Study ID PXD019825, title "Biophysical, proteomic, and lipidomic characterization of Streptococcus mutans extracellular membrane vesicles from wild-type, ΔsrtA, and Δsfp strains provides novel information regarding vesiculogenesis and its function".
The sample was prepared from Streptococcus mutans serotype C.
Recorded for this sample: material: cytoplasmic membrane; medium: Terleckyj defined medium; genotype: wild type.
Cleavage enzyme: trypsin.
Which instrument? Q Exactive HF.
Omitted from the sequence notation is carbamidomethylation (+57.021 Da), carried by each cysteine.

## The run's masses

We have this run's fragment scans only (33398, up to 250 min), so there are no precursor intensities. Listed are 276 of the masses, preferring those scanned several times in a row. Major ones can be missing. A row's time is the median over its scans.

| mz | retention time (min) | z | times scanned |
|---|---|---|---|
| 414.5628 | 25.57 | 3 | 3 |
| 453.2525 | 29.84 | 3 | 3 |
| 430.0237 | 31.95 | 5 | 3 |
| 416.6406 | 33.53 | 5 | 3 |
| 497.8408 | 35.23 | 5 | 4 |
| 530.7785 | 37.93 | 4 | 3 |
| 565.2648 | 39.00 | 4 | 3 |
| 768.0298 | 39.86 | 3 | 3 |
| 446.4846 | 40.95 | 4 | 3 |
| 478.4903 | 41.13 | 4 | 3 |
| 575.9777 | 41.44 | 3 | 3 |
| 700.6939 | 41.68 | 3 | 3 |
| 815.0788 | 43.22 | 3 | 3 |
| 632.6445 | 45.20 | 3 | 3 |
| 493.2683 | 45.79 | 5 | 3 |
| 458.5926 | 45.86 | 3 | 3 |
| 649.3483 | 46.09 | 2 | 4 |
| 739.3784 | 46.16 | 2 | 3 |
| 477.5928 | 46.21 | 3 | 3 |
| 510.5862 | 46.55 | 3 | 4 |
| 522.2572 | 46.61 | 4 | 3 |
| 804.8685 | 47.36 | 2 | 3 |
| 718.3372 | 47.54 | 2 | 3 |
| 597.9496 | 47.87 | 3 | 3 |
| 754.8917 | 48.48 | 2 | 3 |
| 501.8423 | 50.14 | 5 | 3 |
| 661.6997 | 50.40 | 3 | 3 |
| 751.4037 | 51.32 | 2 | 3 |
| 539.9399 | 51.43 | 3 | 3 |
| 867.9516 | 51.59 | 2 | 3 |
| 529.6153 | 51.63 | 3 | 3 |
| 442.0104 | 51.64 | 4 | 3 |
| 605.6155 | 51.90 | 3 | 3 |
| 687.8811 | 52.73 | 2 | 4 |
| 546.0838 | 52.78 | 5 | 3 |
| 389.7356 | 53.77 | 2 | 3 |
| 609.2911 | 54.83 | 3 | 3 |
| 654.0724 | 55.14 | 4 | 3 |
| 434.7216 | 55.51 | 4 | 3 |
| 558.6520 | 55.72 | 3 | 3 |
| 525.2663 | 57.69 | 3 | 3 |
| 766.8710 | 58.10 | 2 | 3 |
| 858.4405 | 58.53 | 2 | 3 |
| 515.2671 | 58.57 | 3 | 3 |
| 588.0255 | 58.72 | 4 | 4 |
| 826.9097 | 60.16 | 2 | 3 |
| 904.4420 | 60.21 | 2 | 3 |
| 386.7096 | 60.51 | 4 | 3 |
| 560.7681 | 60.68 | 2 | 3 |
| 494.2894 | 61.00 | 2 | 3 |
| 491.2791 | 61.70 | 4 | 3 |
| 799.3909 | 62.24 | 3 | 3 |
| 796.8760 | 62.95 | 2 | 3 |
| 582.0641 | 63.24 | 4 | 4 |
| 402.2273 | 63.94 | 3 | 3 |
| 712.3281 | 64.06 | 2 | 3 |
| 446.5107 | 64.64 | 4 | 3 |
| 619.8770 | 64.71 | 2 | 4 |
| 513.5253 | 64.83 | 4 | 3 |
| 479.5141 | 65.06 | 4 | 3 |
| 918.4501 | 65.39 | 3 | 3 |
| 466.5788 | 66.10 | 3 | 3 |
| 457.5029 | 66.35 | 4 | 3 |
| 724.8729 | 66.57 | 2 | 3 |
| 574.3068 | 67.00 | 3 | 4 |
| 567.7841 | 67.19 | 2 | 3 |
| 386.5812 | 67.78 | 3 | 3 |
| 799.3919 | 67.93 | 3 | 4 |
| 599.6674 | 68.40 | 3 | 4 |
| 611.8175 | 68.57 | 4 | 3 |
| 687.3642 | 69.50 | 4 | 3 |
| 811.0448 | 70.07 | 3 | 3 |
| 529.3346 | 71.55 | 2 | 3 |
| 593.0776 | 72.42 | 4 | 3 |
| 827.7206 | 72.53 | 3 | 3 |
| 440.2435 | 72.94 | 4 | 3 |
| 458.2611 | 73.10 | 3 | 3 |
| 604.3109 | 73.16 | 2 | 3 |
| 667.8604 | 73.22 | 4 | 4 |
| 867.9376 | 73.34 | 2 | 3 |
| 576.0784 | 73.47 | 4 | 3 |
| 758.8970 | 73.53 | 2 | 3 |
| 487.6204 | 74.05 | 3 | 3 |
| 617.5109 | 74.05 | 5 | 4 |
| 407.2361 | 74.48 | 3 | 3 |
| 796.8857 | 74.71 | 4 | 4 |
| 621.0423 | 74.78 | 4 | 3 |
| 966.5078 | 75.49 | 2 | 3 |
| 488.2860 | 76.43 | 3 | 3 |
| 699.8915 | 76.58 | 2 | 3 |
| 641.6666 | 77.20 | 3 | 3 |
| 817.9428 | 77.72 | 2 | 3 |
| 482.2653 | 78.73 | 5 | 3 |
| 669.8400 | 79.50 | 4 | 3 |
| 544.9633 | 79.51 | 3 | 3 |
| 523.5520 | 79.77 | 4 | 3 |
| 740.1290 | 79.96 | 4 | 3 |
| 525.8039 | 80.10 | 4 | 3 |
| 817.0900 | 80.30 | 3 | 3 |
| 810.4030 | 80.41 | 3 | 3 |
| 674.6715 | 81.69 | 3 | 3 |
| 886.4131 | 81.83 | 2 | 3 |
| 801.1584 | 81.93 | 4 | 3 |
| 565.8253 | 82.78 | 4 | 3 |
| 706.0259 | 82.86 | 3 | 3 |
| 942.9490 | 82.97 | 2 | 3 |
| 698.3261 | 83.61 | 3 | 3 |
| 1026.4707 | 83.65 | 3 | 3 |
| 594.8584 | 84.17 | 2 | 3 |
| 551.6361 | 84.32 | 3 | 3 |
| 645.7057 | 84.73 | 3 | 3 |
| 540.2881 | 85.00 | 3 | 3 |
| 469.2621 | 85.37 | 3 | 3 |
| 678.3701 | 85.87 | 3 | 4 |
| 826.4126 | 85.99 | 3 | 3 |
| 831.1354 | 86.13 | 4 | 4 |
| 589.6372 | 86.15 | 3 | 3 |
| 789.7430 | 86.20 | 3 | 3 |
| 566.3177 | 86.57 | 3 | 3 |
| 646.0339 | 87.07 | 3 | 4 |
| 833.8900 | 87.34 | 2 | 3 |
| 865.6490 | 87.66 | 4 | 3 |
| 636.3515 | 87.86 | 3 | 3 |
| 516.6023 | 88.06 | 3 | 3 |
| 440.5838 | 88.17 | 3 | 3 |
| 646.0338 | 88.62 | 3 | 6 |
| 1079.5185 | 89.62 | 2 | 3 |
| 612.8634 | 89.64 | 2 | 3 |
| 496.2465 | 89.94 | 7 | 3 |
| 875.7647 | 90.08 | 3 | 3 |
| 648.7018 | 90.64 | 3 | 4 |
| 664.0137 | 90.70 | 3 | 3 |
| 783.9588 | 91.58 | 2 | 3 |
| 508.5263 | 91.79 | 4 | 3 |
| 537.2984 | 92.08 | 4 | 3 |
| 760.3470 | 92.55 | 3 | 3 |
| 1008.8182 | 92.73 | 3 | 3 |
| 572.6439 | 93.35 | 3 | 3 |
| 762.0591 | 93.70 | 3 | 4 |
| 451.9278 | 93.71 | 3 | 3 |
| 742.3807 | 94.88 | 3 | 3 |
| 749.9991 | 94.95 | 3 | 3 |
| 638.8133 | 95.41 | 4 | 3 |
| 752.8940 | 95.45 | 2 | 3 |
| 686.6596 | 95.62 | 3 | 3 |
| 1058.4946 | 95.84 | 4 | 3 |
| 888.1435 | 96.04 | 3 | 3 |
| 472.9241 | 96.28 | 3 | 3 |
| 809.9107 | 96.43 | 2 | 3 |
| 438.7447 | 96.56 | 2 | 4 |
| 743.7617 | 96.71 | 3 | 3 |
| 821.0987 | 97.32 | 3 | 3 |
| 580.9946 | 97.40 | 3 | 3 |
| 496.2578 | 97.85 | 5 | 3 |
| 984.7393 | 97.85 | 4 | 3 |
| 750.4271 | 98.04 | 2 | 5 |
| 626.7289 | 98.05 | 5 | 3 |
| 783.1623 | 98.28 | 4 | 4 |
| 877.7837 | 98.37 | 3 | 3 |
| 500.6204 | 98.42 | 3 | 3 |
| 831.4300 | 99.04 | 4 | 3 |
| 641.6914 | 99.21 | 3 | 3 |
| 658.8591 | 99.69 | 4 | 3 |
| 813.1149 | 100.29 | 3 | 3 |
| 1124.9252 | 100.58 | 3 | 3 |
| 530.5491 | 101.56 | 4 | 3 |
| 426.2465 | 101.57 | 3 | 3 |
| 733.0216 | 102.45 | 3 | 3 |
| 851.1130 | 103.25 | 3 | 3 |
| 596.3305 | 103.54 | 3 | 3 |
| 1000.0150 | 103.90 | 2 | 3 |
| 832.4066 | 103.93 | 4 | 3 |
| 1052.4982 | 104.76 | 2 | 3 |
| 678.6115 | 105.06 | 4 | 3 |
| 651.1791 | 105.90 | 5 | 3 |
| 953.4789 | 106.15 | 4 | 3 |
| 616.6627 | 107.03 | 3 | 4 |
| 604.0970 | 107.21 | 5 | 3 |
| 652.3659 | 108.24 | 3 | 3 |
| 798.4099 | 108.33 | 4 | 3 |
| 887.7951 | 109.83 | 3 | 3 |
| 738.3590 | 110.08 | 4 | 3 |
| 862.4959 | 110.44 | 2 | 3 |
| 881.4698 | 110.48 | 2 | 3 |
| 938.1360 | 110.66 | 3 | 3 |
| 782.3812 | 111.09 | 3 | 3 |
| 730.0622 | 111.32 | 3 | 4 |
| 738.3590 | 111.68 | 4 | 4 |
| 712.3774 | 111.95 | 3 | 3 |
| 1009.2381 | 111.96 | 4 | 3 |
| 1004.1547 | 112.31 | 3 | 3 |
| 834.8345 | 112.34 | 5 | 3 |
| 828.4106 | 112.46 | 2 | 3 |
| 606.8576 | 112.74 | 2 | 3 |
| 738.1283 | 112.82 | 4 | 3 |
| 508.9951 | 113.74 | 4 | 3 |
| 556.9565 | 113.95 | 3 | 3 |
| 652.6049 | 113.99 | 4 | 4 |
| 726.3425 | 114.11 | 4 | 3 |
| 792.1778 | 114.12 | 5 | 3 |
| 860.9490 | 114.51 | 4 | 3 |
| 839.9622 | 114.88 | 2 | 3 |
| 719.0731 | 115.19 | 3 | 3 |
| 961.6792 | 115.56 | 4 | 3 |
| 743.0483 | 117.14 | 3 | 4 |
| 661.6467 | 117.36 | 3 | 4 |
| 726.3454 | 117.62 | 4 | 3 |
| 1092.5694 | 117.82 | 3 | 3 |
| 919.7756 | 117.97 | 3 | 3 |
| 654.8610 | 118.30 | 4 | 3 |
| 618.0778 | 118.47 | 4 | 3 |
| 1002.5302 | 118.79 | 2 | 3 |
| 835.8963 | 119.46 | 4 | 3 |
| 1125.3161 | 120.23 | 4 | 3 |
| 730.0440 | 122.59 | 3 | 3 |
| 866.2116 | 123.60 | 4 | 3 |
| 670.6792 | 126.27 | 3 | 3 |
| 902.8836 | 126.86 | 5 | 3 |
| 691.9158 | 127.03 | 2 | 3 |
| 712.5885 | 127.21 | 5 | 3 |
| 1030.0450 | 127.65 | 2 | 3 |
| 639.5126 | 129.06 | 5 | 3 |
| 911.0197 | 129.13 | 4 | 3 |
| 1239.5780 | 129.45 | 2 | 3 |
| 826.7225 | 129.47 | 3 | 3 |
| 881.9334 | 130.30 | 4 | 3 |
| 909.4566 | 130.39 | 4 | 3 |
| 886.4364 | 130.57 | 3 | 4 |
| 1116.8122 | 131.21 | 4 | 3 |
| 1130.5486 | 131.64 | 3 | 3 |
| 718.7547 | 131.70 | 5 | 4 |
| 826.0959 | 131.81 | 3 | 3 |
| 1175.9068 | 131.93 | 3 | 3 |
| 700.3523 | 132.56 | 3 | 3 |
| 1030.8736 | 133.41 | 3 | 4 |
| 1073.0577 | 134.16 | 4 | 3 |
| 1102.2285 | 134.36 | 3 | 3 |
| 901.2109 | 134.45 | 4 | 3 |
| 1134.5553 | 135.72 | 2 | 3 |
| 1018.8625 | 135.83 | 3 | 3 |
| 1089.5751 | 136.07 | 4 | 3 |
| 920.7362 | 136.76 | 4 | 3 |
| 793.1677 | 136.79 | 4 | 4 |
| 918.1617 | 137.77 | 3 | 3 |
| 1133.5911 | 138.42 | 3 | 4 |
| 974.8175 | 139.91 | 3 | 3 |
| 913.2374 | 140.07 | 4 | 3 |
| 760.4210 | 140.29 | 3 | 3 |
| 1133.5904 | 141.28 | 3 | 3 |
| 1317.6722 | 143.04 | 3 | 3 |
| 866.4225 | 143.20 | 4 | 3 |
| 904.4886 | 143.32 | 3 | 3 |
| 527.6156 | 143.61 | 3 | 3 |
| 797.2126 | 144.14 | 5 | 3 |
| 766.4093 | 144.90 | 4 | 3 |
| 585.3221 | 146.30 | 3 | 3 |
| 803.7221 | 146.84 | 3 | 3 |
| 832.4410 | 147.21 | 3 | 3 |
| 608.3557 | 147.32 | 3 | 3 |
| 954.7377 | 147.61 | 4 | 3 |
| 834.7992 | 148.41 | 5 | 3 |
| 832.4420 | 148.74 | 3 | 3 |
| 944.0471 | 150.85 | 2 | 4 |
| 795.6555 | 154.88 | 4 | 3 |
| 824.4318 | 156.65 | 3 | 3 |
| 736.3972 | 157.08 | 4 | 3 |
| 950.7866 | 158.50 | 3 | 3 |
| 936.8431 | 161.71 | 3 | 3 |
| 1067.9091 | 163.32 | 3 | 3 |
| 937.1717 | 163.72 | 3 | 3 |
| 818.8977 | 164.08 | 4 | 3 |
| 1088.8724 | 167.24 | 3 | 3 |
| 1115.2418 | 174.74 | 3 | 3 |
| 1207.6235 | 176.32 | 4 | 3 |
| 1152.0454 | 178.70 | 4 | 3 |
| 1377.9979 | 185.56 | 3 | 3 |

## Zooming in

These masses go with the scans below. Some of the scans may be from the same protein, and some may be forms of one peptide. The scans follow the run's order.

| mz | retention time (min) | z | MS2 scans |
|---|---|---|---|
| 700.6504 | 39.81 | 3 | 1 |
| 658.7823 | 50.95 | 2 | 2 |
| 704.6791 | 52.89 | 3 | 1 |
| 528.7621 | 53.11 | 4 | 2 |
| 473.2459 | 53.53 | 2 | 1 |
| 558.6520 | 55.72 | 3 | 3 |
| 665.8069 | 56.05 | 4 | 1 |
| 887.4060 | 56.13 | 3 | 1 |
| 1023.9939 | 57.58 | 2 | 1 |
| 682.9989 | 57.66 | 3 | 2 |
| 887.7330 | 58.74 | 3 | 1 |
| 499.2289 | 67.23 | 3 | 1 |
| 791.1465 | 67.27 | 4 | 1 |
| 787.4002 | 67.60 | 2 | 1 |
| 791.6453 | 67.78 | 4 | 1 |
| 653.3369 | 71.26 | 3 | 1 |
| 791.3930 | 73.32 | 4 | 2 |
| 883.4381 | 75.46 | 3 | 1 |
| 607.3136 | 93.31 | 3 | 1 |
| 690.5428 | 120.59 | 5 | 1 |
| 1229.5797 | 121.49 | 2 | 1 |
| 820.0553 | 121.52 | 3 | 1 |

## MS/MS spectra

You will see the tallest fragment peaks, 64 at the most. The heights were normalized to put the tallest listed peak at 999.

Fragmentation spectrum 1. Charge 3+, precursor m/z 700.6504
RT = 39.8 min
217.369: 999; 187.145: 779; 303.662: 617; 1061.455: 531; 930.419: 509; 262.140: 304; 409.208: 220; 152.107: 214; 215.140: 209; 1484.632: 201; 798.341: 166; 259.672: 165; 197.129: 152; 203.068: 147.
Candidate sequences:
#1 LTSDAQTGHQMTYQEFDK (fairly high)
Source protein: Levansucrase (ftf, P11701)
Interpreted peaks:
* 187.145 = a2
* 1061.455 = y8
* 930.419 = y7
* 262.140 = y2
* 409.208 = y3
* 215.140 = b2
* 1484.632 = y12
* 798.341 = y13-NH3++
* 197.129 = b2-H2O
* 203.068 = int. SD

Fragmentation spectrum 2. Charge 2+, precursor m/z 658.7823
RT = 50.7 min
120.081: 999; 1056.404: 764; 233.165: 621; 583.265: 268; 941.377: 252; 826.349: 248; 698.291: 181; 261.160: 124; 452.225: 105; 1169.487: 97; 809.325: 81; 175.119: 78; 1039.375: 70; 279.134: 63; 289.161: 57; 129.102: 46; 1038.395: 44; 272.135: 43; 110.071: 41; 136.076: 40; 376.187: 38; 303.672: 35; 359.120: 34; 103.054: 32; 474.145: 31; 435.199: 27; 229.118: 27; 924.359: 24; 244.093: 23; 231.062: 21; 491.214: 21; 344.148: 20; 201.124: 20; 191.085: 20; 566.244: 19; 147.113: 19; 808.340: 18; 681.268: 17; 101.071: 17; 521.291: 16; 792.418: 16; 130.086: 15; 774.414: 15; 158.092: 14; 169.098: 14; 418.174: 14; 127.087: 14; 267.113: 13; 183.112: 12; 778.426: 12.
Candidate sequences:
#1 FLDDQDMYNR (high)
Source protein: Levansucrase (ftf, P11701)
Interpreted peaks:
* 120.081 = Imm-F
* 1056.404 = y8
* 233.165 = a2
* 583.265 = y4
* 941.377 = y7
* 826.349 = y6
* 698.291 = y5
* 261.160 = b2
* 452.225 = y3
* 1169.487 = y9
* 809.325 = y6-NH3
* 175.119 = y1
* 1039.375 = y8-NH3
* 289.161 = y2
* 1038.395 = y8-H2O
* 272.135 = y2-NH3
* 136.076 = Imm-Y
* 376.187 = b3
* 359.120 = int. DDQ
* 474.145 = int. DDQD
* 435.199 = y3-NH3
* 229.118 = int. LD
* 924.359 = y7-NH3
* 244.093 = int. DQ
* 231.062 = int. DD
* 491.214 = b4
* 344.148 = int. LDD
* 201.124 = int. LD-CO
* 566.244 = y4-NH3
* 808.340 = y6-H2O
* 681.268 = y5-NH3
* 101.071 = Imm-Q
* 158.092 = y1-NH3

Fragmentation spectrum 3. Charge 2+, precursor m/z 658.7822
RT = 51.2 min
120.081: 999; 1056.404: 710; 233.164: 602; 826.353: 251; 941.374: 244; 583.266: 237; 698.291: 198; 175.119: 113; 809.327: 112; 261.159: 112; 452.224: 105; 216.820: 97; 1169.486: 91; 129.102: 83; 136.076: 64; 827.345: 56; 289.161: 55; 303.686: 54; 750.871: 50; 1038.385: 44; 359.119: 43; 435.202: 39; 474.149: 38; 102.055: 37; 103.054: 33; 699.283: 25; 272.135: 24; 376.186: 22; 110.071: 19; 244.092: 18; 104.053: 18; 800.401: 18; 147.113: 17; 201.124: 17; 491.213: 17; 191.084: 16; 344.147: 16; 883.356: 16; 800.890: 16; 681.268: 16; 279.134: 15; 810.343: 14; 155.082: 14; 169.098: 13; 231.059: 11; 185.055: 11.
Same precursor as scan 2. Shared peaks include that scan's y2, y3, y4, y5, y6, y7, y8 and y9.
Candidate sequences:
#1 FLDDQDMYNR (high)
Source protein: Levansucrase (ftf, P11701)
Interpreted peaks:
* 120.081 = Imm-F
* 1056.404 = y8
* 233.164 = a2
* 826.353 = y6
* 941.374 = y7
* 583.266 = y4
* 698.291 = y5
* 175.119 = y1
* 809.327 = y6-NH3
* 261.159 = b2
* 452.224 = y3
* 1169.486 = y9
* 136.076 = Imm-Y
* 289.161 = y2
* 1038.385 = y8-H2O
* 359.119 = int. DDQ
* 435.202 = y3-NH3
* 474.149 = int. DDQD
* 272.135 = y2-NH3
* 376.186 = b3
* 244.092 = int. DQ
* 104.053 = Imm-M
* 491.213 = b4
* 344.147 = int. LDD
* 681.268 = y5-NH3
* 231.059 = int. DD

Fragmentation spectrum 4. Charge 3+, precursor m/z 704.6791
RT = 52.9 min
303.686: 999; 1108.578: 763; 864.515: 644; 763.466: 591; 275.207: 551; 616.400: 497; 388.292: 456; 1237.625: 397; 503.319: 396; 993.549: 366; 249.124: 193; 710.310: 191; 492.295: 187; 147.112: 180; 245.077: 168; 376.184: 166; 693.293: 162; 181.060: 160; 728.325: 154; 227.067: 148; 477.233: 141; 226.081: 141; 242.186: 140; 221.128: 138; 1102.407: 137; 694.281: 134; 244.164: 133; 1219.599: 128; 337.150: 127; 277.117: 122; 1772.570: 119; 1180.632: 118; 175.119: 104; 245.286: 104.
Candidate sequences:
#1 ENKQNNFEDETFLDIKK (high)
Source protein: Uncharacterized protein (SMU_1644c, Q8DSW4)
Interpreted peaks:
* 1108.578 = y9
* 864.515 = y7
* 763.466 = y6
* 275.207 = y2
* 616.400 = y5
* 388.292 = y3
* 1237.625 = y10
* 503.319 = y4
* 993.549 = y8
* 249.124 = int. TF
* 710.310 = b6-H2O
* 147.112 = y1
* 245.077 = int. ED
* 376.184 = int. FLD
* 728.325 = b6
* 227.067 = b2-NH3
* 477.233 = int. TFLD
* 226.081 = b2-H2O
* 242.186 = int. IK
* 221.128 = int. TF-CO
* 1219.599 = y10-H2O
* 277.117 = int. FE

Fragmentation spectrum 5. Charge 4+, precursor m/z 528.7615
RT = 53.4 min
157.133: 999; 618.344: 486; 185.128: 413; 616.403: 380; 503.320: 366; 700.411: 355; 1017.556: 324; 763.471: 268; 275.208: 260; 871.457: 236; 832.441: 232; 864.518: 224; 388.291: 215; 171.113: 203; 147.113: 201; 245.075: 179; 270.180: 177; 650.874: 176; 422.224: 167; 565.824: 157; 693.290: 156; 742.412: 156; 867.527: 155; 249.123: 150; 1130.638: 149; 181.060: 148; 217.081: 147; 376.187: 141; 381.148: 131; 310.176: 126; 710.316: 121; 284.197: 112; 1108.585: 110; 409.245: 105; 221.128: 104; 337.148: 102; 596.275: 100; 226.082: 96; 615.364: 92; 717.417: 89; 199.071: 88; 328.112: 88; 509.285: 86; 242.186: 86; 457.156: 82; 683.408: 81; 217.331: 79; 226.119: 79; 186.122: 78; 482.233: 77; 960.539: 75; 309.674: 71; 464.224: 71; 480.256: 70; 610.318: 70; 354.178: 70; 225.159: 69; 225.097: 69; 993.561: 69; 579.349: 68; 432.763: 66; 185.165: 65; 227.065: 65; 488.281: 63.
Same neutral mass as scan 4, at another charge and at about the same time. Shared peaks include that scan's y2, y3, y4, y5, y6, y7, y8 and y9.
Candidate sequences:
#1 ENKQNNFEDETFLDIKK (high)
Source protein: Uncharacterized protein (SMU_1644c, Q8DSW4)
Interpreted peaks:
* 616.403 = y5
* 503.320 = y4
* 763.471 = y6
* 275.208 = y2
* 864.518 = y7
* 388.291 = y3
* 147.113 = y1
* 376.187 = int. FLD
* 710.316 = b6-H2O
* 1108.585 = y9
* 596.275 = b5-H2O
* 226.082 = b2-H2O
* 482.233 = b4-H2O
* 610.318 = y10-H2O++
* 354.178 = b3-H2O
* 993.561 = y8
* 432.763 = y7++
* 227.065 = b2-NH3
* 488.281 = y8-H2O++
Probably mixed in: AIVAVLGKDVPVSSTK/3 at m/z 528.65, with b2 185.128, b3 284.197, y4 422.224, y6 618.344, y7 717.417, y8 832.441, b9 867.527, y9 960.539, y10 1017.556, y11 1130.638

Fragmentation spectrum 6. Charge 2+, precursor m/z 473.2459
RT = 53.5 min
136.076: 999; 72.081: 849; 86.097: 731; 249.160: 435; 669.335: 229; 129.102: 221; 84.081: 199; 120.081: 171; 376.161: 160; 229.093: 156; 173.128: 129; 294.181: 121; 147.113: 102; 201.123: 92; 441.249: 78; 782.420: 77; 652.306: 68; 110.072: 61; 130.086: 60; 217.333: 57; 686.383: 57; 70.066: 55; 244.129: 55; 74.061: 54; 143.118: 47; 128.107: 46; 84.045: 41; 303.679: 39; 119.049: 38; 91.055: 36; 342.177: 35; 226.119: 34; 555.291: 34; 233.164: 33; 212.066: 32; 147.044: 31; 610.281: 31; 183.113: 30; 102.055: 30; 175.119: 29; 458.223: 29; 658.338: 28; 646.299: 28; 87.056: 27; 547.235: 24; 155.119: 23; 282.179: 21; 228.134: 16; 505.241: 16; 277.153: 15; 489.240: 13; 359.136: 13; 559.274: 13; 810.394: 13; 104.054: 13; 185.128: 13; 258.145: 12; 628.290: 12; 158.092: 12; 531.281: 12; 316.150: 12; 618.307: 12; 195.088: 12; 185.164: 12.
Candidate sequences:
#1 YINNFFK (high)
Source protein: Uncharacterized protein (SMU_1644c, Q8DSW4)
Interpreted peaks:
* 136.076 = Imm-Y
* 86.097 = Imm-L/I
* 249.160 = a2
* 669.335 = y5
* 129.102 = y1-H2O
* 84.081 = Imm-K-NH3
* 120.081 = Imm-F
* 376.161 = int. NNF
* 229.093 = int. NN
* 294.181 = y2
* 147.113 = y1
* 441.249 = y3
* 782.420 = y6
* 652.306 = b5
* 130.086 = y1-NH3
* 342.177 = int. INN
* 555.291 = y4
* 87.056 = Imm-N
* 228.134 = int. IN
* 505.241 = b4
* 277.153 = b2

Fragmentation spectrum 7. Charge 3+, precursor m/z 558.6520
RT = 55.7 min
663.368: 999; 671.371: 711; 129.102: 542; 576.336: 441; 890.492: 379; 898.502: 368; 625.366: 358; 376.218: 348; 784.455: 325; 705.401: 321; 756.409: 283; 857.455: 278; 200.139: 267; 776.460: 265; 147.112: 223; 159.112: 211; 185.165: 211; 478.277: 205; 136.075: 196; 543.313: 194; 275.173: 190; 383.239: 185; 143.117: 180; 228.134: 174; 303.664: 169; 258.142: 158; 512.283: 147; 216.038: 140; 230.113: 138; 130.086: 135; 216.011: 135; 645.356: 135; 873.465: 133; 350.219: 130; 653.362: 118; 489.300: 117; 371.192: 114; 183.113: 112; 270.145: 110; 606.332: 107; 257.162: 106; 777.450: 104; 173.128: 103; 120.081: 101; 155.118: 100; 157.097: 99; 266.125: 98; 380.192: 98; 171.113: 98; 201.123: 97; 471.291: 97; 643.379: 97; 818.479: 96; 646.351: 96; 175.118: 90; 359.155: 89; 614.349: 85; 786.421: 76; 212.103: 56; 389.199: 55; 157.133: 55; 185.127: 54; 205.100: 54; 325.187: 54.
Candidate sequences:
#1 KIATEAGINLSSLTQK (high)
Source protein: Levansucrase (ftf, P11701)
Interpreted peaks:
* 663.368 = y6
* 671.371 = b7
* 129.102 = y1-H2O
* 576.336 = y5
* 890.492 = y8
* 898.502 = b9
* 376.218 = y3
* 784.455 = b8
* 200.139 = int. IN-CO
* 147.112 = y1
* 543.313 = b5
* 275.173 = y2
* 143.117 = int. GI-CO
* 228.134 = int. IN
* 258.142 = y2-NH3
* 230.113 = int. TQ
* 130.086 = y1-NH3
* 645.356 = y6-H2O
* 873.465 = y8-NH3
* 653.362 = b7-H2O
* 489.300 = y4
* 371.192 = int. EAGI
* 183.113 = int. LS-H2O
* 257.162 = y2-H2O
* 173.128 = int. LS-CO
* 171.113 = int. GI
* 201.123 = int. LS
* 471.291 = y4-H2O
* 643.379 = a7
* 359.155 = int. TEAG
* 614.349 = b6
* 212.103 = int. TQ-H2O
* 157.133 = int. IA-CO
* 185.127 = int. IA

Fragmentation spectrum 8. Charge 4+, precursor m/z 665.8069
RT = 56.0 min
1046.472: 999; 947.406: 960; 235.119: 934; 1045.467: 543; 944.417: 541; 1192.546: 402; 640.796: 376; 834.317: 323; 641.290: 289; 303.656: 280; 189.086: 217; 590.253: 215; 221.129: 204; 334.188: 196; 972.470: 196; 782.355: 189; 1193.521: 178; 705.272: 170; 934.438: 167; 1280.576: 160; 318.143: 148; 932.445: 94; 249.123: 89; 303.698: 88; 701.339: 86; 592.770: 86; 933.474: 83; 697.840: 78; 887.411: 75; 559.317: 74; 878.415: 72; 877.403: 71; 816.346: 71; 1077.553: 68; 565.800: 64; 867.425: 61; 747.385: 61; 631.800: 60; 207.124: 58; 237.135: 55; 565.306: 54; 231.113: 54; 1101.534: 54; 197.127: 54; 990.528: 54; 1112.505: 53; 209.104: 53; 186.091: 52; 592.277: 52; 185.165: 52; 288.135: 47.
Candidate sequences:
#1 STFTGADNIAMRDPHVIEDENGDR (fairly high)
Source protein: Levansucrase (ftf, P11701)
Interpreted peaks:
* 1046.472 = y9
* 947.406 = y8
* 640.796 = y11++
* 834.317 = y7
* 189.086 = b2
* 590.253 = y5
* 334.188 = int. PHV
* 705.272 = y6
* 1280.576 = y11
* 318.143 = b3-H2O
* 877.403 = y15++
* 631.800 = y11-H2O++
* 1112.505 = y20++
* 592.277 = y10++

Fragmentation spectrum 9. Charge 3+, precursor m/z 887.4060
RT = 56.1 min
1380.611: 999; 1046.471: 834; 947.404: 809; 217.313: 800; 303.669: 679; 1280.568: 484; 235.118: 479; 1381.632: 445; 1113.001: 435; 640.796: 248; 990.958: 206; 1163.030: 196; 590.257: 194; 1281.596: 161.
The same neutral mass as scan 8, in a different charge state and at about the same time. The peaks in common include scan 8's y5, y8, y9, y11 and y11++.
Candidate sequences:
#1 STFTGADNIAMRDPHVIEDENGDR (fairly high)
Source protein: Levansucrase (ftf, P11701)
Interpreted peaks:
* 1380.611 = b13
* 1046.471 = y9
* 947.404 = y8
* 1280.568 = y11
* 235.118 = int. PH
* 640.796 = y11++
* 990.958 = y17++
* 1163.030 = y21++
* 590.257 = y5

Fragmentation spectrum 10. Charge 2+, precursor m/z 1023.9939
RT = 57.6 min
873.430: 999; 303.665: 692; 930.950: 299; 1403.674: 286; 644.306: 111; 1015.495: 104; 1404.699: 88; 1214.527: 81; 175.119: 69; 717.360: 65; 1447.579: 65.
Candidate sequences:
#1 SVN[Deamidated]GREPSQEELQAAFQR (fairly high)
Source protein: Uncharacterized protein (SMU_1644c, Q8DSW4)
Interpreted peaks:
* 873.430 = y15++
* 930.950 = y16++
* 1403.674 = y12
* 644.306 = b6
* 1015.495 = p-NH3++
* 1214.527 = b11
* 175.119 = y1

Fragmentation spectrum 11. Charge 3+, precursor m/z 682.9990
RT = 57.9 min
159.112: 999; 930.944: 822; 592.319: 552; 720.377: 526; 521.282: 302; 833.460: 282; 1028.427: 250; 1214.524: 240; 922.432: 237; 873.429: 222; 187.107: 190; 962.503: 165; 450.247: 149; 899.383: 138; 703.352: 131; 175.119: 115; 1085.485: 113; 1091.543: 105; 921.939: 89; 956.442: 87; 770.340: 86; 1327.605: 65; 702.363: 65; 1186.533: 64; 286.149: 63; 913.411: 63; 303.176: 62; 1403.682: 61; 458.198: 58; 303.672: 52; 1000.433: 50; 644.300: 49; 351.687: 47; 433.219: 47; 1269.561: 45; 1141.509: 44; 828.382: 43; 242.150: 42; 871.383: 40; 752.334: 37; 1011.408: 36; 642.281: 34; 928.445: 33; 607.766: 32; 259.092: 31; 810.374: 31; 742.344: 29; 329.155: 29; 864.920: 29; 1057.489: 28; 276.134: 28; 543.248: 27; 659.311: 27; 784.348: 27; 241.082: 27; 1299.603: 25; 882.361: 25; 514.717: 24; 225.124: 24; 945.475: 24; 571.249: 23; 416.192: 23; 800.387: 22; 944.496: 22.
The same neutral mass as scan 10, in a different charge state and at about the same time. The peaks in common include that scan's b6, b11, y1, y12, y15++ and y16++.
Candidate sequences:
#1 SVN[Deamidated]GREPSQEELQAAFQR (high)
Source protein: Uncharacterized protein (SMU_1644c, Q8DSW4)
Interpreted peaks:
* 159.112 = a2
* 930.944 = y16++
* 592.319 = y5
* 720.377 = y6
* 521.282 = y4
* 833.460 = y7
* 1214.524 = b11
* 922.432 = y16-NH3++
* 873.429 = y15++
* 187.107 = b2
* 962.503 = y8
* 450.247 = y3
* 703.352 = y6-NH3
* 175.119 = y1
* 1085.485 = b10
* 1091.543 = y9
* 921.939 = y16-H2O++
* 956.442 = b9
* 1327.605 = b12
* 1186.533 = a11
* 286.149 = y2-NH3
* 303.176 = y2
* 1403.682 = y12
* 458.198 = int. N[Deamidated]GRE
* 644.300 = b6
* 433.219 = y3-NH3
* 828.382 = b8
* 242.150 = int. LQ
* 928.445 = a9
* 607.766 = b11++
* 259.092 = int. EE
* 810.374 = b8-H2O
* 329.155 = int. N[Deamidated]GR
* 864.920 = y15-NH3++
* 1057.489 = a10
* 276.134 = int. FQ
* 543.248 = b10++
* 241.082 = int. EE-H2O
* 945.475 = y8-NH3
* 800.387 = a8
* 944.496 = y8-H2O

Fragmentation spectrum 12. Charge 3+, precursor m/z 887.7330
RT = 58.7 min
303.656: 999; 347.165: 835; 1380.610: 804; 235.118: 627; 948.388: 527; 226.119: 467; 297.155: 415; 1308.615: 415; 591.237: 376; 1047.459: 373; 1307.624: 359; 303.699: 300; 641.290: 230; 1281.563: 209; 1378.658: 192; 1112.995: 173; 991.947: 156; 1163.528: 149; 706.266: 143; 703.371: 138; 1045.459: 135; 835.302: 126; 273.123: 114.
Relative to scan 8, this peptide measures about 0.98 Da heavier. Shifted by that mass: scan 8's y5 to 591.237, y6 to 706.266, y7 to 835.302, y8 to 948.388, y9 to 1047.459.
Candidate sequences:
#1 STFTGADNIAMRDPHVIEDEN[Deamidated]GDR (fairly high)
Source protein: Levansucrase (ftf, P11701)
Interpreted peaks:
* 347.165 = y3
* 1380.610 = b13
* 235.118 = int. PH
* 948.388 = y8
* 591.237 = y5
* 1047.459 = y9
* 641.290 = y11++
* 1281.563 = y11
* 1112.995 = y20++
* 1163.528 = y21++
* 706.266 = y6
* 835.302 = y7
* 273.123 = y2-NH3

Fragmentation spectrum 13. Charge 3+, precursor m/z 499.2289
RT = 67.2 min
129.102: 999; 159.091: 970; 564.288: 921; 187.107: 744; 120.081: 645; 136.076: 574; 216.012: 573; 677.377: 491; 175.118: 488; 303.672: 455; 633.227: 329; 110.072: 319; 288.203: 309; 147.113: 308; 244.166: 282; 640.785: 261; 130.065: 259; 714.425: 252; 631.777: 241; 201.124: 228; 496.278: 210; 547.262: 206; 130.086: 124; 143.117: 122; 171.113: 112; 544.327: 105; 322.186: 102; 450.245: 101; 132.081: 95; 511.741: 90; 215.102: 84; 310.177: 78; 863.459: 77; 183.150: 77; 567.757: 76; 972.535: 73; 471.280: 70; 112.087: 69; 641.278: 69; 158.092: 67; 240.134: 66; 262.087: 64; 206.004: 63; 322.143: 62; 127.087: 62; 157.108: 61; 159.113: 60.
Candidate sequences:
#1 M[Oxidation]NQNEWLNQFR (high)
Source protein: Uncharacterized protein (SMU_1644c, Q8DSW4)
Interpreted peaks:
* 159.091 = Imm-W
* 564.288 = y4
* 120.081 = Imm-F
* 677.377 = y5
* 175.118 = y1
* 633.227 = b5
* 547.262 = y4-NH3
* 322.186 = y2
* 450.245 = y3
* 863.459 = y6
* 112.087 = Imm-R-NH3
* 158.092 = y1-NH3
* 262.087 = b2
* 157.108 = y1-H2O

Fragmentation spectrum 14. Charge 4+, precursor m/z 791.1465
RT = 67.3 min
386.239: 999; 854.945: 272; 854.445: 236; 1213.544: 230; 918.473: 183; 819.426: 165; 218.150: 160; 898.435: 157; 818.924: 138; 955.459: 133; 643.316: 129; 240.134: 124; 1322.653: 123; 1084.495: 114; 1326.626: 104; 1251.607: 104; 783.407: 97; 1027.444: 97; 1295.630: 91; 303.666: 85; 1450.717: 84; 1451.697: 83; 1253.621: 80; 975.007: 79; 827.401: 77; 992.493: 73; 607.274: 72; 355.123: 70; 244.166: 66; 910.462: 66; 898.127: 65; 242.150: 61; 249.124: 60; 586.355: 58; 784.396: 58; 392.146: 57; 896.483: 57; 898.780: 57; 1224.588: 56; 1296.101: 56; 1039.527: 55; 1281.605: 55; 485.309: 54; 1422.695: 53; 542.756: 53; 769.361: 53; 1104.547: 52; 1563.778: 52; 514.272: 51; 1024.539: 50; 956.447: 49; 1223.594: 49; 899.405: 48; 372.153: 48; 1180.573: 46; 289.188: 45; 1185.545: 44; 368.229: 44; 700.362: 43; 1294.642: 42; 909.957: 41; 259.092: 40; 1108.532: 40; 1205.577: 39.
Candidate sequences:
#1 SVNGREPSQEELQAAFQRGEFSQTVPAAK (high)
Source protein: Uncharacterized protein (SMU_1644c, Q8DSW4)
Interpreted peaks:
* 386.239 = y4
* 854.945 = y16++ M+1
* 854.445 = y16++
* 1213.544 = b11
* 918.473 = y17++
* 819.426 = y15++ M+1
* 218.150 = y2
* 818.924 = y15++
* 955.459 = b9
* 643.316 = b6
* 240.134 = int. PAA
* 1084.495 = b10
* 1326.626 = b12
* 1251.607 = y23-NH3++
* 783.407 = y14++
* 975.007 = y18++
* 827.401 = b8
* 992.493 = y27+++
* 607.274 = b11++
* 910.462 = y17-NH3++ M+1
* 242.150 = int. LQ
* 249.124 = b5-NH3++
* 586.355 = y6
* 1224.588 = b22++
* 1039.527 = y19++
* 485.309 = y5
* 1422.695 = y26-NH3++
* 542.756 = b10++
* 514.272 = b5
* 289.188 = y3
* 1185.545 = a11
* 368.229 = y4-H2O
* 909.957 = y17-NH3++
* 259.092 = int. EE

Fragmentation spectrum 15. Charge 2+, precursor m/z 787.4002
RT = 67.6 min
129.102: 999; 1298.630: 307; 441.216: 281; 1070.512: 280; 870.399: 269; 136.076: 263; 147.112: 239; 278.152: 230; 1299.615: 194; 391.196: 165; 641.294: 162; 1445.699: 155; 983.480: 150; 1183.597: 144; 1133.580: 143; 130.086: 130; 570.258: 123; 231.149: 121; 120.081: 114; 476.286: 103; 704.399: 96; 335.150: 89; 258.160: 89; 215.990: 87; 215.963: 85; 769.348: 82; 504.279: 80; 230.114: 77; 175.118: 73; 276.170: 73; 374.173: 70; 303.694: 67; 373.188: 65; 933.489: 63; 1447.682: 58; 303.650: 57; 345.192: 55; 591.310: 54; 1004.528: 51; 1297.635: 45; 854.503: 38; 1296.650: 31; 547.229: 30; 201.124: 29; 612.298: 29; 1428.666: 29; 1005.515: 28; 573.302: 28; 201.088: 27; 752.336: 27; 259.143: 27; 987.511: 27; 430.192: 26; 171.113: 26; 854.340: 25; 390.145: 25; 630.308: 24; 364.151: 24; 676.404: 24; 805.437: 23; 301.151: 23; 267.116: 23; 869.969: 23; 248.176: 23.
Candidate sequences:
#1 KFDLSITQAEYMK (high)
Source protein: Uncharacterized protein (SMU_1644c, Q8DSW4)
Interpreted peaks:
* 129.102 = y1-H2O
* 1298.630 = y11
* 441.216 = y3
* 1070.512 = y9
* 870.399 = y7
* 136.076 = Imm-Y
* 147.112 = y1
* 278.152 = y2
* 391.196 = b3
* 641.294 = y5
* 1445.699 = y12
* 983.480 = y8
* 1183.597 = y10
* 1133.580 = b10
* 130.086 = y1-NH3
* 570.258 = y4
* 120.081 = Imm-F
* 476.286 = a4
* 704.399 = b6
* 258.160 = b2-H2O
* 769.348 = y6
* 504.279 = b4
* 230.114 = int. TQ
* 276.170 = b2
* 374.173 = b3-NH3
* 373.188 = b3-H2O
* 933.489 = b8
* 591.310 = b5
* 1004.528 = b9
* 1296.650 = b11
* 201.124 = int. LS
* 1428.666 = y12-NH3
* 573.302 = b5-H2O
* 201.088 = int. AE
* 752.336 = y6-NH3
* 259.143 = b2-NH3
* 987.511 = b9-NH3
* 430.192 = int. TQAE
* 364.151 = int. AEY
* 676.404 = a6
* 805.437 = b7
* 301.151 = int. TQA
* 248.176 = a2

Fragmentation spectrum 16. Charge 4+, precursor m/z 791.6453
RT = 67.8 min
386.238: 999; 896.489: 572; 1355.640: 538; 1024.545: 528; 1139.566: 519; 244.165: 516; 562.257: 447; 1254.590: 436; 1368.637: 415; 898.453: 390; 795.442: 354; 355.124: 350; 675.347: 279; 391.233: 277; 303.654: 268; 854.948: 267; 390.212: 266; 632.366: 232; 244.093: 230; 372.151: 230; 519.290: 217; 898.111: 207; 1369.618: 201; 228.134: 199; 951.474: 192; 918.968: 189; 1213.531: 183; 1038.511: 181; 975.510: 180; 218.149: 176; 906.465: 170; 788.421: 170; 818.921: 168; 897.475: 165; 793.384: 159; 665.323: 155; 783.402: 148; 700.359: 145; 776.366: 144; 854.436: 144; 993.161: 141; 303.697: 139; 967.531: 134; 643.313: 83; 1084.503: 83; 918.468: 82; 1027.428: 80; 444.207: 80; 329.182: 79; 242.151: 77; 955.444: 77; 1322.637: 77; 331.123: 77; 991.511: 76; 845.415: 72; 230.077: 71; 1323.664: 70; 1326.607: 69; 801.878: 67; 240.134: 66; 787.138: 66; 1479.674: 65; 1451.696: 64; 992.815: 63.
Candidate sequences:
#1 SVNGREPSQEELQAAFQRGEFSQTVPAAK isolated at M+2 (medium)
#2 SVNGREPSQEELQ[Deamidated]AAFQRGEFSQTVPAAK isolated at M+1 (very low)
Source protein: Uncharacterized protein (SMU_1644c, Q8DSW4)
Interpreted peaks (top candidate):
* 386.238 = y4
* 918.968 = y17++ M+1
* 1213.531 = b11
* 218.149 = y2
* 818.921 = y15++
* 783.402 = y14++
* 854.436 = y16++
* 643.313 = b6
* 1084.503 = b10
* 918.468 = y17++
* 955.444 = b9
* 1326.607 = b12

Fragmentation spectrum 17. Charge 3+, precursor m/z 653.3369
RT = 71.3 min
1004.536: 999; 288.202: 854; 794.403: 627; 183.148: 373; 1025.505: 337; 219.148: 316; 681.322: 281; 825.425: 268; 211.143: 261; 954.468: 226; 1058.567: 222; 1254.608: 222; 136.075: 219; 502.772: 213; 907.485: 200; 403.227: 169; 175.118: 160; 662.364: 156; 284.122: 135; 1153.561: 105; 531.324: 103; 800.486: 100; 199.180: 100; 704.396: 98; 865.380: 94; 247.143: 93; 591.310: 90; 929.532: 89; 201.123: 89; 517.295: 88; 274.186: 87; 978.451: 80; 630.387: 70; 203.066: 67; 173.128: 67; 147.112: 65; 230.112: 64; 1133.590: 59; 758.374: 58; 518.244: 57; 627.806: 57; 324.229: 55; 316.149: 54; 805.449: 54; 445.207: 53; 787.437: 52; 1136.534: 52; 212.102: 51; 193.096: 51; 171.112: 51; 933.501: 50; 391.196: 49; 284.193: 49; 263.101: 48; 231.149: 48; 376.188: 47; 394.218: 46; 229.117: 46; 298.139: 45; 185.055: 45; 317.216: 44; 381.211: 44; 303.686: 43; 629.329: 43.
Relative to scan 15, the neutral mass is about 384.20 Da heavier. The peaks in common include scan 15's b3, b5, b6, b7, b8 and b9. Moved by the same mass: scan 15's y1 to 531.324 (y4 here), y2 to 662.364 (y5 here), y3 to 825.425 (y6 here), y4 to 954.468 (y7 here), y5 to 1025.505 (y8 here).
Candidate sequences:
#1 KFDLSITQAEYMKDIR (high)
Source protein: Uncharacterized protein (SMU_1644c, Q8DSW4)
Interpreted peaks:
* 1004.536 = b9
* 288.202 = y2
* 1025.505 = y8
* 825.425 = y6
* 954.468 = y7
* 1254.608 = y10
* 136.075 = Imm-Y
* 502.772 = b9++
* 403.227 = y3
* 175.118 = y1
* 662.364 = y5
* 1153.561 = y9
* 531.324 = y4
* 704.396 = b6
* 591.310 = b5
* 201.123 = int. LS
* 173.128 = int. LS-CO
* 230.112 = int. TQ
* 627.806 = y10++
* 316.149 = int. DLS
* 805.449 = b7
* 787.437 = b7-H2O
* 1136.534 = y9-NH3
* 212.102 = int. TQ-H2O
* 933.501 = b8
* 391.196 = b3
* 263.101 = int. FD
* 376.188 = int. FDL
* 394.218 = b7-H2O++
* 229.117 = int. DL
* 298.139 = int. DLS-H2O

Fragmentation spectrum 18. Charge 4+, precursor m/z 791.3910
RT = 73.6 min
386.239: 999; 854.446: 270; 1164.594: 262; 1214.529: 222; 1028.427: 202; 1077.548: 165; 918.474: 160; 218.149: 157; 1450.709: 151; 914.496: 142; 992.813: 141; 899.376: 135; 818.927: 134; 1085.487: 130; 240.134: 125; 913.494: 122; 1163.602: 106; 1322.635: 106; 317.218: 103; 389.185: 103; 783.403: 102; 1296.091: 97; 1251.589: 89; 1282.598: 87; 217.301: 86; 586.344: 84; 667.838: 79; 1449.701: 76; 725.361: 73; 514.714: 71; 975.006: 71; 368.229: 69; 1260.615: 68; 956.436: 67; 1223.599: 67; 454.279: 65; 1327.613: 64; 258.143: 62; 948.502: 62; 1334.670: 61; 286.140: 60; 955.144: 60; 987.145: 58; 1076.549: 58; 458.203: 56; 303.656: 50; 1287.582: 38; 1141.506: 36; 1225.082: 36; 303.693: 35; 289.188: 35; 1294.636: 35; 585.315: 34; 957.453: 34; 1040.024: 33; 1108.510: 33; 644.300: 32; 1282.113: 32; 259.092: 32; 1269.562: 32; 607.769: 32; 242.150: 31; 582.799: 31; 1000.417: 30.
Relative to scan 14, the neutral mass is about 0.98 Da heavier. The peaks in common include that scan's y2, y3, y4, y14++, y15++, y16++, y17++ and y18++. Moved by the same mass, divided by the ion's charge: scan 14's b6 to 644.300, b9 to 956.436, b10 to 1085.487, b11 to 1214.529, b11++ to 607.769.
Candidate sequences:
#1 SVN[Deamidated]GREPSQEELQAAFQRGEFSQTVPAAK (fairly high)
Source protein: Uncharacterized protein (SMU_1644c, Q8DSW4)
Interpreted peaks:
* 386.239 = y4
* 854.446 = y16++
* 1214.529 = b11
* 1077.548 = y10
* 918.474 = y17++
* 218.149 = y2
* 992.813 = y27+++
* 818.927 = y15++
* 1085.487 = b10
* 240.134 = int. PAA
* 783.403 = y14++
* 975.006 = y18++
* 368.229 = y4-H2O
* 956.436 = b9
* 1327.613 = b12
* 458.203 = int. N[Deamidated]GRE
* 1225.082 = b22++
* 289.188 = y3
* 644.300 = b6
* 259.092 = int. EE
* 607.769 = b11++
* 242.150 = int. LQ

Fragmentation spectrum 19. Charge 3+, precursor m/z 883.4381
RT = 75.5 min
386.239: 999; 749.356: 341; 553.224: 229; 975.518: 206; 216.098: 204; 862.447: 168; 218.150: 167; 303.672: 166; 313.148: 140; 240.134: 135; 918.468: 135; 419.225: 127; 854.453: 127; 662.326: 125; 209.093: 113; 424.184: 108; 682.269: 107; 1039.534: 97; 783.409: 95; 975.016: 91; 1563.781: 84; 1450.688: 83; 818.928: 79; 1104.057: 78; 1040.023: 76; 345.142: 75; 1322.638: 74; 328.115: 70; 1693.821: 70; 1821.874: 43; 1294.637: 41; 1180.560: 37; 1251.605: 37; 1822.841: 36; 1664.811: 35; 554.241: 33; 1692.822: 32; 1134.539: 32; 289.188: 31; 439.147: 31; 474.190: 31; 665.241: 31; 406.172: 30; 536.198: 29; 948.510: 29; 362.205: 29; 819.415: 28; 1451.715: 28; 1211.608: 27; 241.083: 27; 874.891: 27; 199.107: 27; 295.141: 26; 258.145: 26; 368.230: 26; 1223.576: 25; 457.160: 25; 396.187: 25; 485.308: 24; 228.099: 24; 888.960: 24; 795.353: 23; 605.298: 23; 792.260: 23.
Relative to scan 14, the neutral mass is about 513.26 Da lighter. Recurring here: scan 14's y4, y5, y14++, y15++, y16++, y17++, y18++ and y19++.
Candidate sequences:
#1 EPSQEELQAAFQRGEFSQTVPAAK (high)
Source protein: Uncharacterized protein (SMU_1644c, Q8DSW4)
Interpreted peaks:
* 386.239 = y4
* 749.356 = b13-NH3++
* 553.224 = b5-H2O
* 975.518 = y18++ M+1
* 216.098 = int. SQ
* 218.150 = y2
* 313.148 = int. PSQ
* 240.134 = int. PAA
* 918.468 = y17++
* 854.453 = y16++
* 209.093 = b2-H2O
* 424.184 = b4-H2O
* 682.269 = b6-H2O
* 1039.534 = y19++
* 783.409 = y14++
* 975.016 = y18++
* 818.928 = y15++
* 1104.057 = y20++
* 345.142 = int. SQE
* 1180.560 = b21++
* 1251.605 = b23++
* 289.188 = y3
* 948.510 = y9
* 1211.608 = y22++
* 199.107 = a2
* 295.141 = int. PSQ-H2O
* 368.230 = y4-H2O
* 485.308 = y5
* 795.353 = b7-H2O

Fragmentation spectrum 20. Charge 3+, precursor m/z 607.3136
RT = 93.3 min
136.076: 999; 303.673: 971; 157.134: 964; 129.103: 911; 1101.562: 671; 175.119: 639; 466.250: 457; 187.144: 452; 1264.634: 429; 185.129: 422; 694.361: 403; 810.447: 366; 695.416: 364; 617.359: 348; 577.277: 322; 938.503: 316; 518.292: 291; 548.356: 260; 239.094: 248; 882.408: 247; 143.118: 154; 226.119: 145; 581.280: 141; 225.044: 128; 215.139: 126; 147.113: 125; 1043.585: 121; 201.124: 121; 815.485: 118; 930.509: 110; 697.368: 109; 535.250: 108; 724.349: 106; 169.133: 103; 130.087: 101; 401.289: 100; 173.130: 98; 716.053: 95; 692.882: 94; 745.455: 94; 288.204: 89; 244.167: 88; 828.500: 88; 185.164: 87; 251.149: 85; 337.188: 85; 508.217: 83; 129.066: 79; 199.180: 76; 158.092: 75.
Candidate sequences:
#1 ALAGDKYYQDFFILR (fairly high)
Source protein: Alpha,alpha-phosphotrehalase (treC, A0AAX1K112)
Interpreted peaks:
* 136.076 = Imm-Y
* 157.134 = a2
* 1101.562 = y8
* 175.119 = y1
* 1264.634 = y9
* 185.129 = b2
* 810.447 = y6
* 695.416 = y5
* 938.503 = y7
* 548.356 = y4
* 401.289 = y3
* 288.204 = y2
* 129.066 = int. AG
* 158.092 = y1-NH3

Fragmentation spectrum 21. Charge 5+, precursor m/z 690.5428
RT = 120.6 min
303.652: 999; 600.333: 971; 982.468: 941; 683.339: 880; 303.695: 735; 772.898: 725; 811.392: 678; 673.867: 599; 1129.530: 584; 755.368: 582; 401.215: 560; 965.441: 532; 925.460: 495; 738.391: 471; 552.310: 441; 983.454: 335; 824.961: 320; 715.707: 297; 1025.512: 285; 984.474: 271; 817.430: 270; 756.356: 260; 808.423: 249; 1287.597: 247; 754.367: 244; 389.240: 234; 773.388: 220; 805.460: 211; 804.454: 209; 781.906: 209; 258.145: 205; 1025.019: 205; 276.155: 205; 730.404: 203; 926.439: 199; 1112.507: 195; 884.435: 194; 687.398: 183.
Candidate sequences: unidentified

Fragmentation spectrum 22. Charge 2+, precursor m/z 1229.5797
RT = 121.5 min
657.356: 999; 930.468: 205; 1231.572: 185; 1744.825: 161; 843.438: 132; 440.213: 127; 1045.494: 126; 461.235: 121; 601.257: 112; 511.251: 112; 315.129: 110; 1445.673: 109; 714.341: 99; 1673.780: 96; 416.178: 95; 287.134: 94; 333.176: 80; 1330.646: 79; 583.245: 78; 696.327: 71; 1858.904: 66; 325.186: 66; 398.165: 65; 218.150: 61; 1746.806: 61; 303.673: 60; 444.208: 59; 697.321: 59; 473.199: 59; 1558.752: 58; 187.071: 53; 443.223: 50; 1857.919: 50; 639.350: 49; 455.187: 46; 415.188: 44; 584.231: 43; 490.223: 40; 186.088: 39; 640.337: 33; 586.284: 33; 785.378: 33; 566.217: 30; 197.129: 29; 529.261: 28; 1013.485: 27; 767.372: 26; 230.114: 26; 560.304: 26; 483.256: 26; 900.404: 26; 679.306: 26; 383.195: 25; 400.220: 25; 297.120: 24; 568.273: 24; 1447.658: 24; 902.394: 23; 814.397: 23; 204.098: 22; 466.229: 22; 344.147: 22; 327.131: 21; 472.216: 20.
Candidate sequences:
#1 DAQTGQIADLDVWDSWPVQDAK (high)
Source protein: Levansucrase (ftf, P11701)
Interpreted peaks:
* 657.356 = y6
* 930.468 = y8
* 1231.572 = y10
* 1744.825 = y15
* 843.438 = y7
* 440.213 = int. PVQD
* 1045.494 = y9
* 461.235 = y4
* 601.257 = b6
* 511.251 = int. PVQDA
* 315.129 = b3
* 1445.673 = y12
* 714.341 = b7
* 1673.780 = y14
* 416.178 = b4
* 287.134 = a3
* 333.176 = y3
* 1330.646 = y11
* 583.245 = b6-H2O
* 696.327 = b7-H2O
* 325.186 = int. PVQ
* 398.165 = b4-H2O
* 218.150 = y2
* 444.208 = y4-NH3
* 697.321 = b7-NH3
* 473.199 = b5
* 1558.752 = y13
* 187.071 = b2
* 443.223 = y4-H2O
* 639.350 = y6-H2O
* 455.187 = b5-H2O
* 584.231 = b6-NH3
* 186.088 = int. GQ
* 785.378 = b8
* 197.129 = int. PV
* 1013.485 = b10
* 767.372 = b8-H2O
* 230.114 = int. QT
* 560.304 = y5
* 900.404 = b9
* 400.220 = int. TGQI
* 297.120 = b3-H2O
* 344.147 = int. DLD

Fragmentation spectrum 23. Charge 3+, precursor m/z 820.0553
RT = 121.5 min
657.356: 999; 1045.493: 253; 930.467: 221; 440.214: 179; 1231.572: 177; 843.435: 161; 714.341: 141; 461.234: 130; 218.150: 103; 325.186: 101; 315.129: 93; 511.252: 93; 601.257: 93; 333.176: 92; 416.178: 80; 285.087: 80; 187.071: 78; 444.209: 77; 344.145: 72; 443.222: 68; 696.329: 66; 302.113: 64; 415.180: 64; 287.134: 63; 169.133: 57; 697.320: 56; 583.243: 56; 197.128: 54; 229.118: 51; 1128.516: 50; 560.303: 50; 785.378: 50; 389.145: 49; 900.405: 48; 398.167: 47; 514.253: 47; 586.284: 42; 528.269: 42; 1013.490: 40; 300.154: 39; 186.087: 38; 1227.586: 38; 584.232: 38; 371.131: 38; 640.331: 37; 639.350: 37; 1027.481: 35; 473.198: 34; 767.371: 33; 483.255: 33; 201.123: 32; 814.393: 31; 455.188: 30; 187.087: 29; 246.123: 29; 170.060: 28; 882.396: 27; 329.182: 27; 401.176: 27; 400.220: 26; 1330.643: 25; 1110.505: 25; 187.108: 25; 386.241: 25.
Same neutral mass as scan 22, in a different charge state and at about the same time. Recurring here: scan 22's y4, y5, y6, y7, y8, y9, y10 and y11.
Candidate sequences:
#1 DAQTGQIADLDVWDSWPVQDAK (high)
Source protein: Levansucrase (ftf, P11701)
Interpreted peaks:
* 657.356 = y6
* 1045.493 = y9
* 930.467 = y8
* 440.214 = int. PVQD
* 1231.572 = y10
* 843.435 = y7
* 714.341 = b7
* 461.234 = y4
* 218.150 = y2
* 325.186 = int. PVQ
* 315.129 = b3
* 511.252 = int. PVQDA
* 601.257 = b6
* 333.176 = y3
* 416.178 = b4
* 187.071 = b2
* 444.209 = y4-NH3
* 344.145 = int. DLD
* 443.222 = y4-H2O
* 696.329 = b7-H2O
* 302.113 = int. WD
* 415.180 = int. ADLD
* 287.134 = a3
* 169.133 = int. PV-CO
* 697.320 = b7-NH3
* 583.243 = b6-H2O
* 197.128 = int. PV
* 229.118 = int. DL
* 1128.516 = b11
* 560.303 = y5
* 785.378 = b8
* 389.145 = int. WDS
* 900.405 = b9
* 398.167 = b4-H2O
* 1013.490 = b10
* 300.154 = int. IAD
* 186.087 = int. GQ
* 1227.586 = b12
* 584.232 = b6-NH3
* 371.131 = int. WDS-H2O
* 640.331 = y6-NH3
* 639.350 = y6-H2O
* 1027.481 = y9-H2O
* 473.198 = b5
* 767.371 = b8-H2O
* 201.123 = y2-NH3
* 455.188 = b5-H2O
* 882.396 = b9-H2O
* 329.182 = y6++
* 400.220 = int. TGQI
* 1330.643 = y11
* 1110.505 = b11-H2O

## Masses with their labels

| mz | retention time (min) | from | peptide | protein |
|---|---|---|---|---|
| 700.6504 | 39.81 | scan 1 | LTSDAQTGHQMTYQEFDK | ftf |
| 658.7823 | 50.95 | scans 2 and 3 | FLDDQDMYNR | ftf |
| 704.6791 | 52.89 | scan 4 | ENKQNNFEDETFLDIKK | Uncharacterized protein (Q8DSW4) |
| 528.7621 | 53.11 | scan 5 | ENKQNNFEDETFLDIKK | Uncharacterized protein (Q8DSW4) |
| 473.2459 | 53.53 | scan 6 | YINNFFK | Uncharacterized protein (Q8DSW4) |
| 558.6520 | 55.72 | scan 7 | KIATEAGINLSSLTQK | ftf |
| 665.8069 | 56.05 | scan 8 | STFTGADNIAMRDPHVIEDENGDR | ftf |
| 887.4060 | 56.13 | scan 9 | STFTGADNIAMRDPHVIEDENGDR | ftf |
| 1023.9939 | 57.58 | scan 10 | SVN[Deamidated]GREPSQEELQAAFQR | Uncharacterized protein (Q8DSW4) |
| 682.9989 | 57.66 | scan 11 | SVN[Deamidated]GREPSQEELQAAFQR | Uncharacterized protein (Q8DSW4) |
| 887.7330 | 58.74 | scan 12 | STFTGADNIAMRDPHVIEDEN[Deamidated]GDR | ftf |
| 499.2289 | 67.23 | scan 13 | M[Oxidation]NQNEWLNQFR | Uncharacterized protein (Q8DSW4) |
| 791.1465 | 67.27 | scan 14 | SVNGREPSQEELQAAFQRGEFSQTVPAAK | Uncharacterized protein (Q8DSW4) |
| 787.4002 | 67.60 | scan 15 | KFDLSITQAEYMK | Uncharacterized protein (Q8DSW4) |
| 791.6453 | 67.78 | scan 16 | SVNGREPSQEELQAAFQRGEFSQTVPAAK isolated at M+2 (uncertain) | Uncharacterized protein (Q8DSW4) |
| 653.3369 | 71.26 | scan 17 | KFDLSITQAEYMKDIR | Uncharacterized protein (Q8DSW4) |
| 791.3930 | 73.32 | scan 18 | SVN[Deamidated]GREPSQEELQAAFQRGEFSQTVPAAK | Uncharacterized protein (Q8DSW4) |
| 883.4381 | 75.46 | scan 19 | EPSQEELQAAFQRGEFSQTVPAAK | Uncharacterized protein (Q8DSW4) |
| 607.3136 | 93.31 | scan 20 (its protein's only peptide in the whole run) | ALAGDKYYQDFFILR | treC (rests on one peptide) |
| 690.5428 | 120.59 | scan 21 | unknown | - |
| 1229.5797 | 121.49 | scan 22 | DAQTGQIADLDVWDSWPVQDAK | ftf |
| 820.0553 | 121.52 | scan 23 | DAQTGQIADLDVWDSWPVQDAK | ftf |

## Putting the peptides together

- Scans 1, 2, 3, 7, 8, 9, 12, 22 and 23: 5 peptides of Levansucrase (ftf, P11701). These scans cover residues 159-174, 184-201, 233-254, 388-411 and 450-459 of its 795 residues.
- Scans 4, 5, 6, 10, 11, 13, 14, 15, 16, 17, 18 and 19: 8 peptides of Uncharacterized protein (SMU_1644c, Q8DSW4). These scans cover residues 1-40, 102-118, 156-171 and 173-179 of its 267 residues.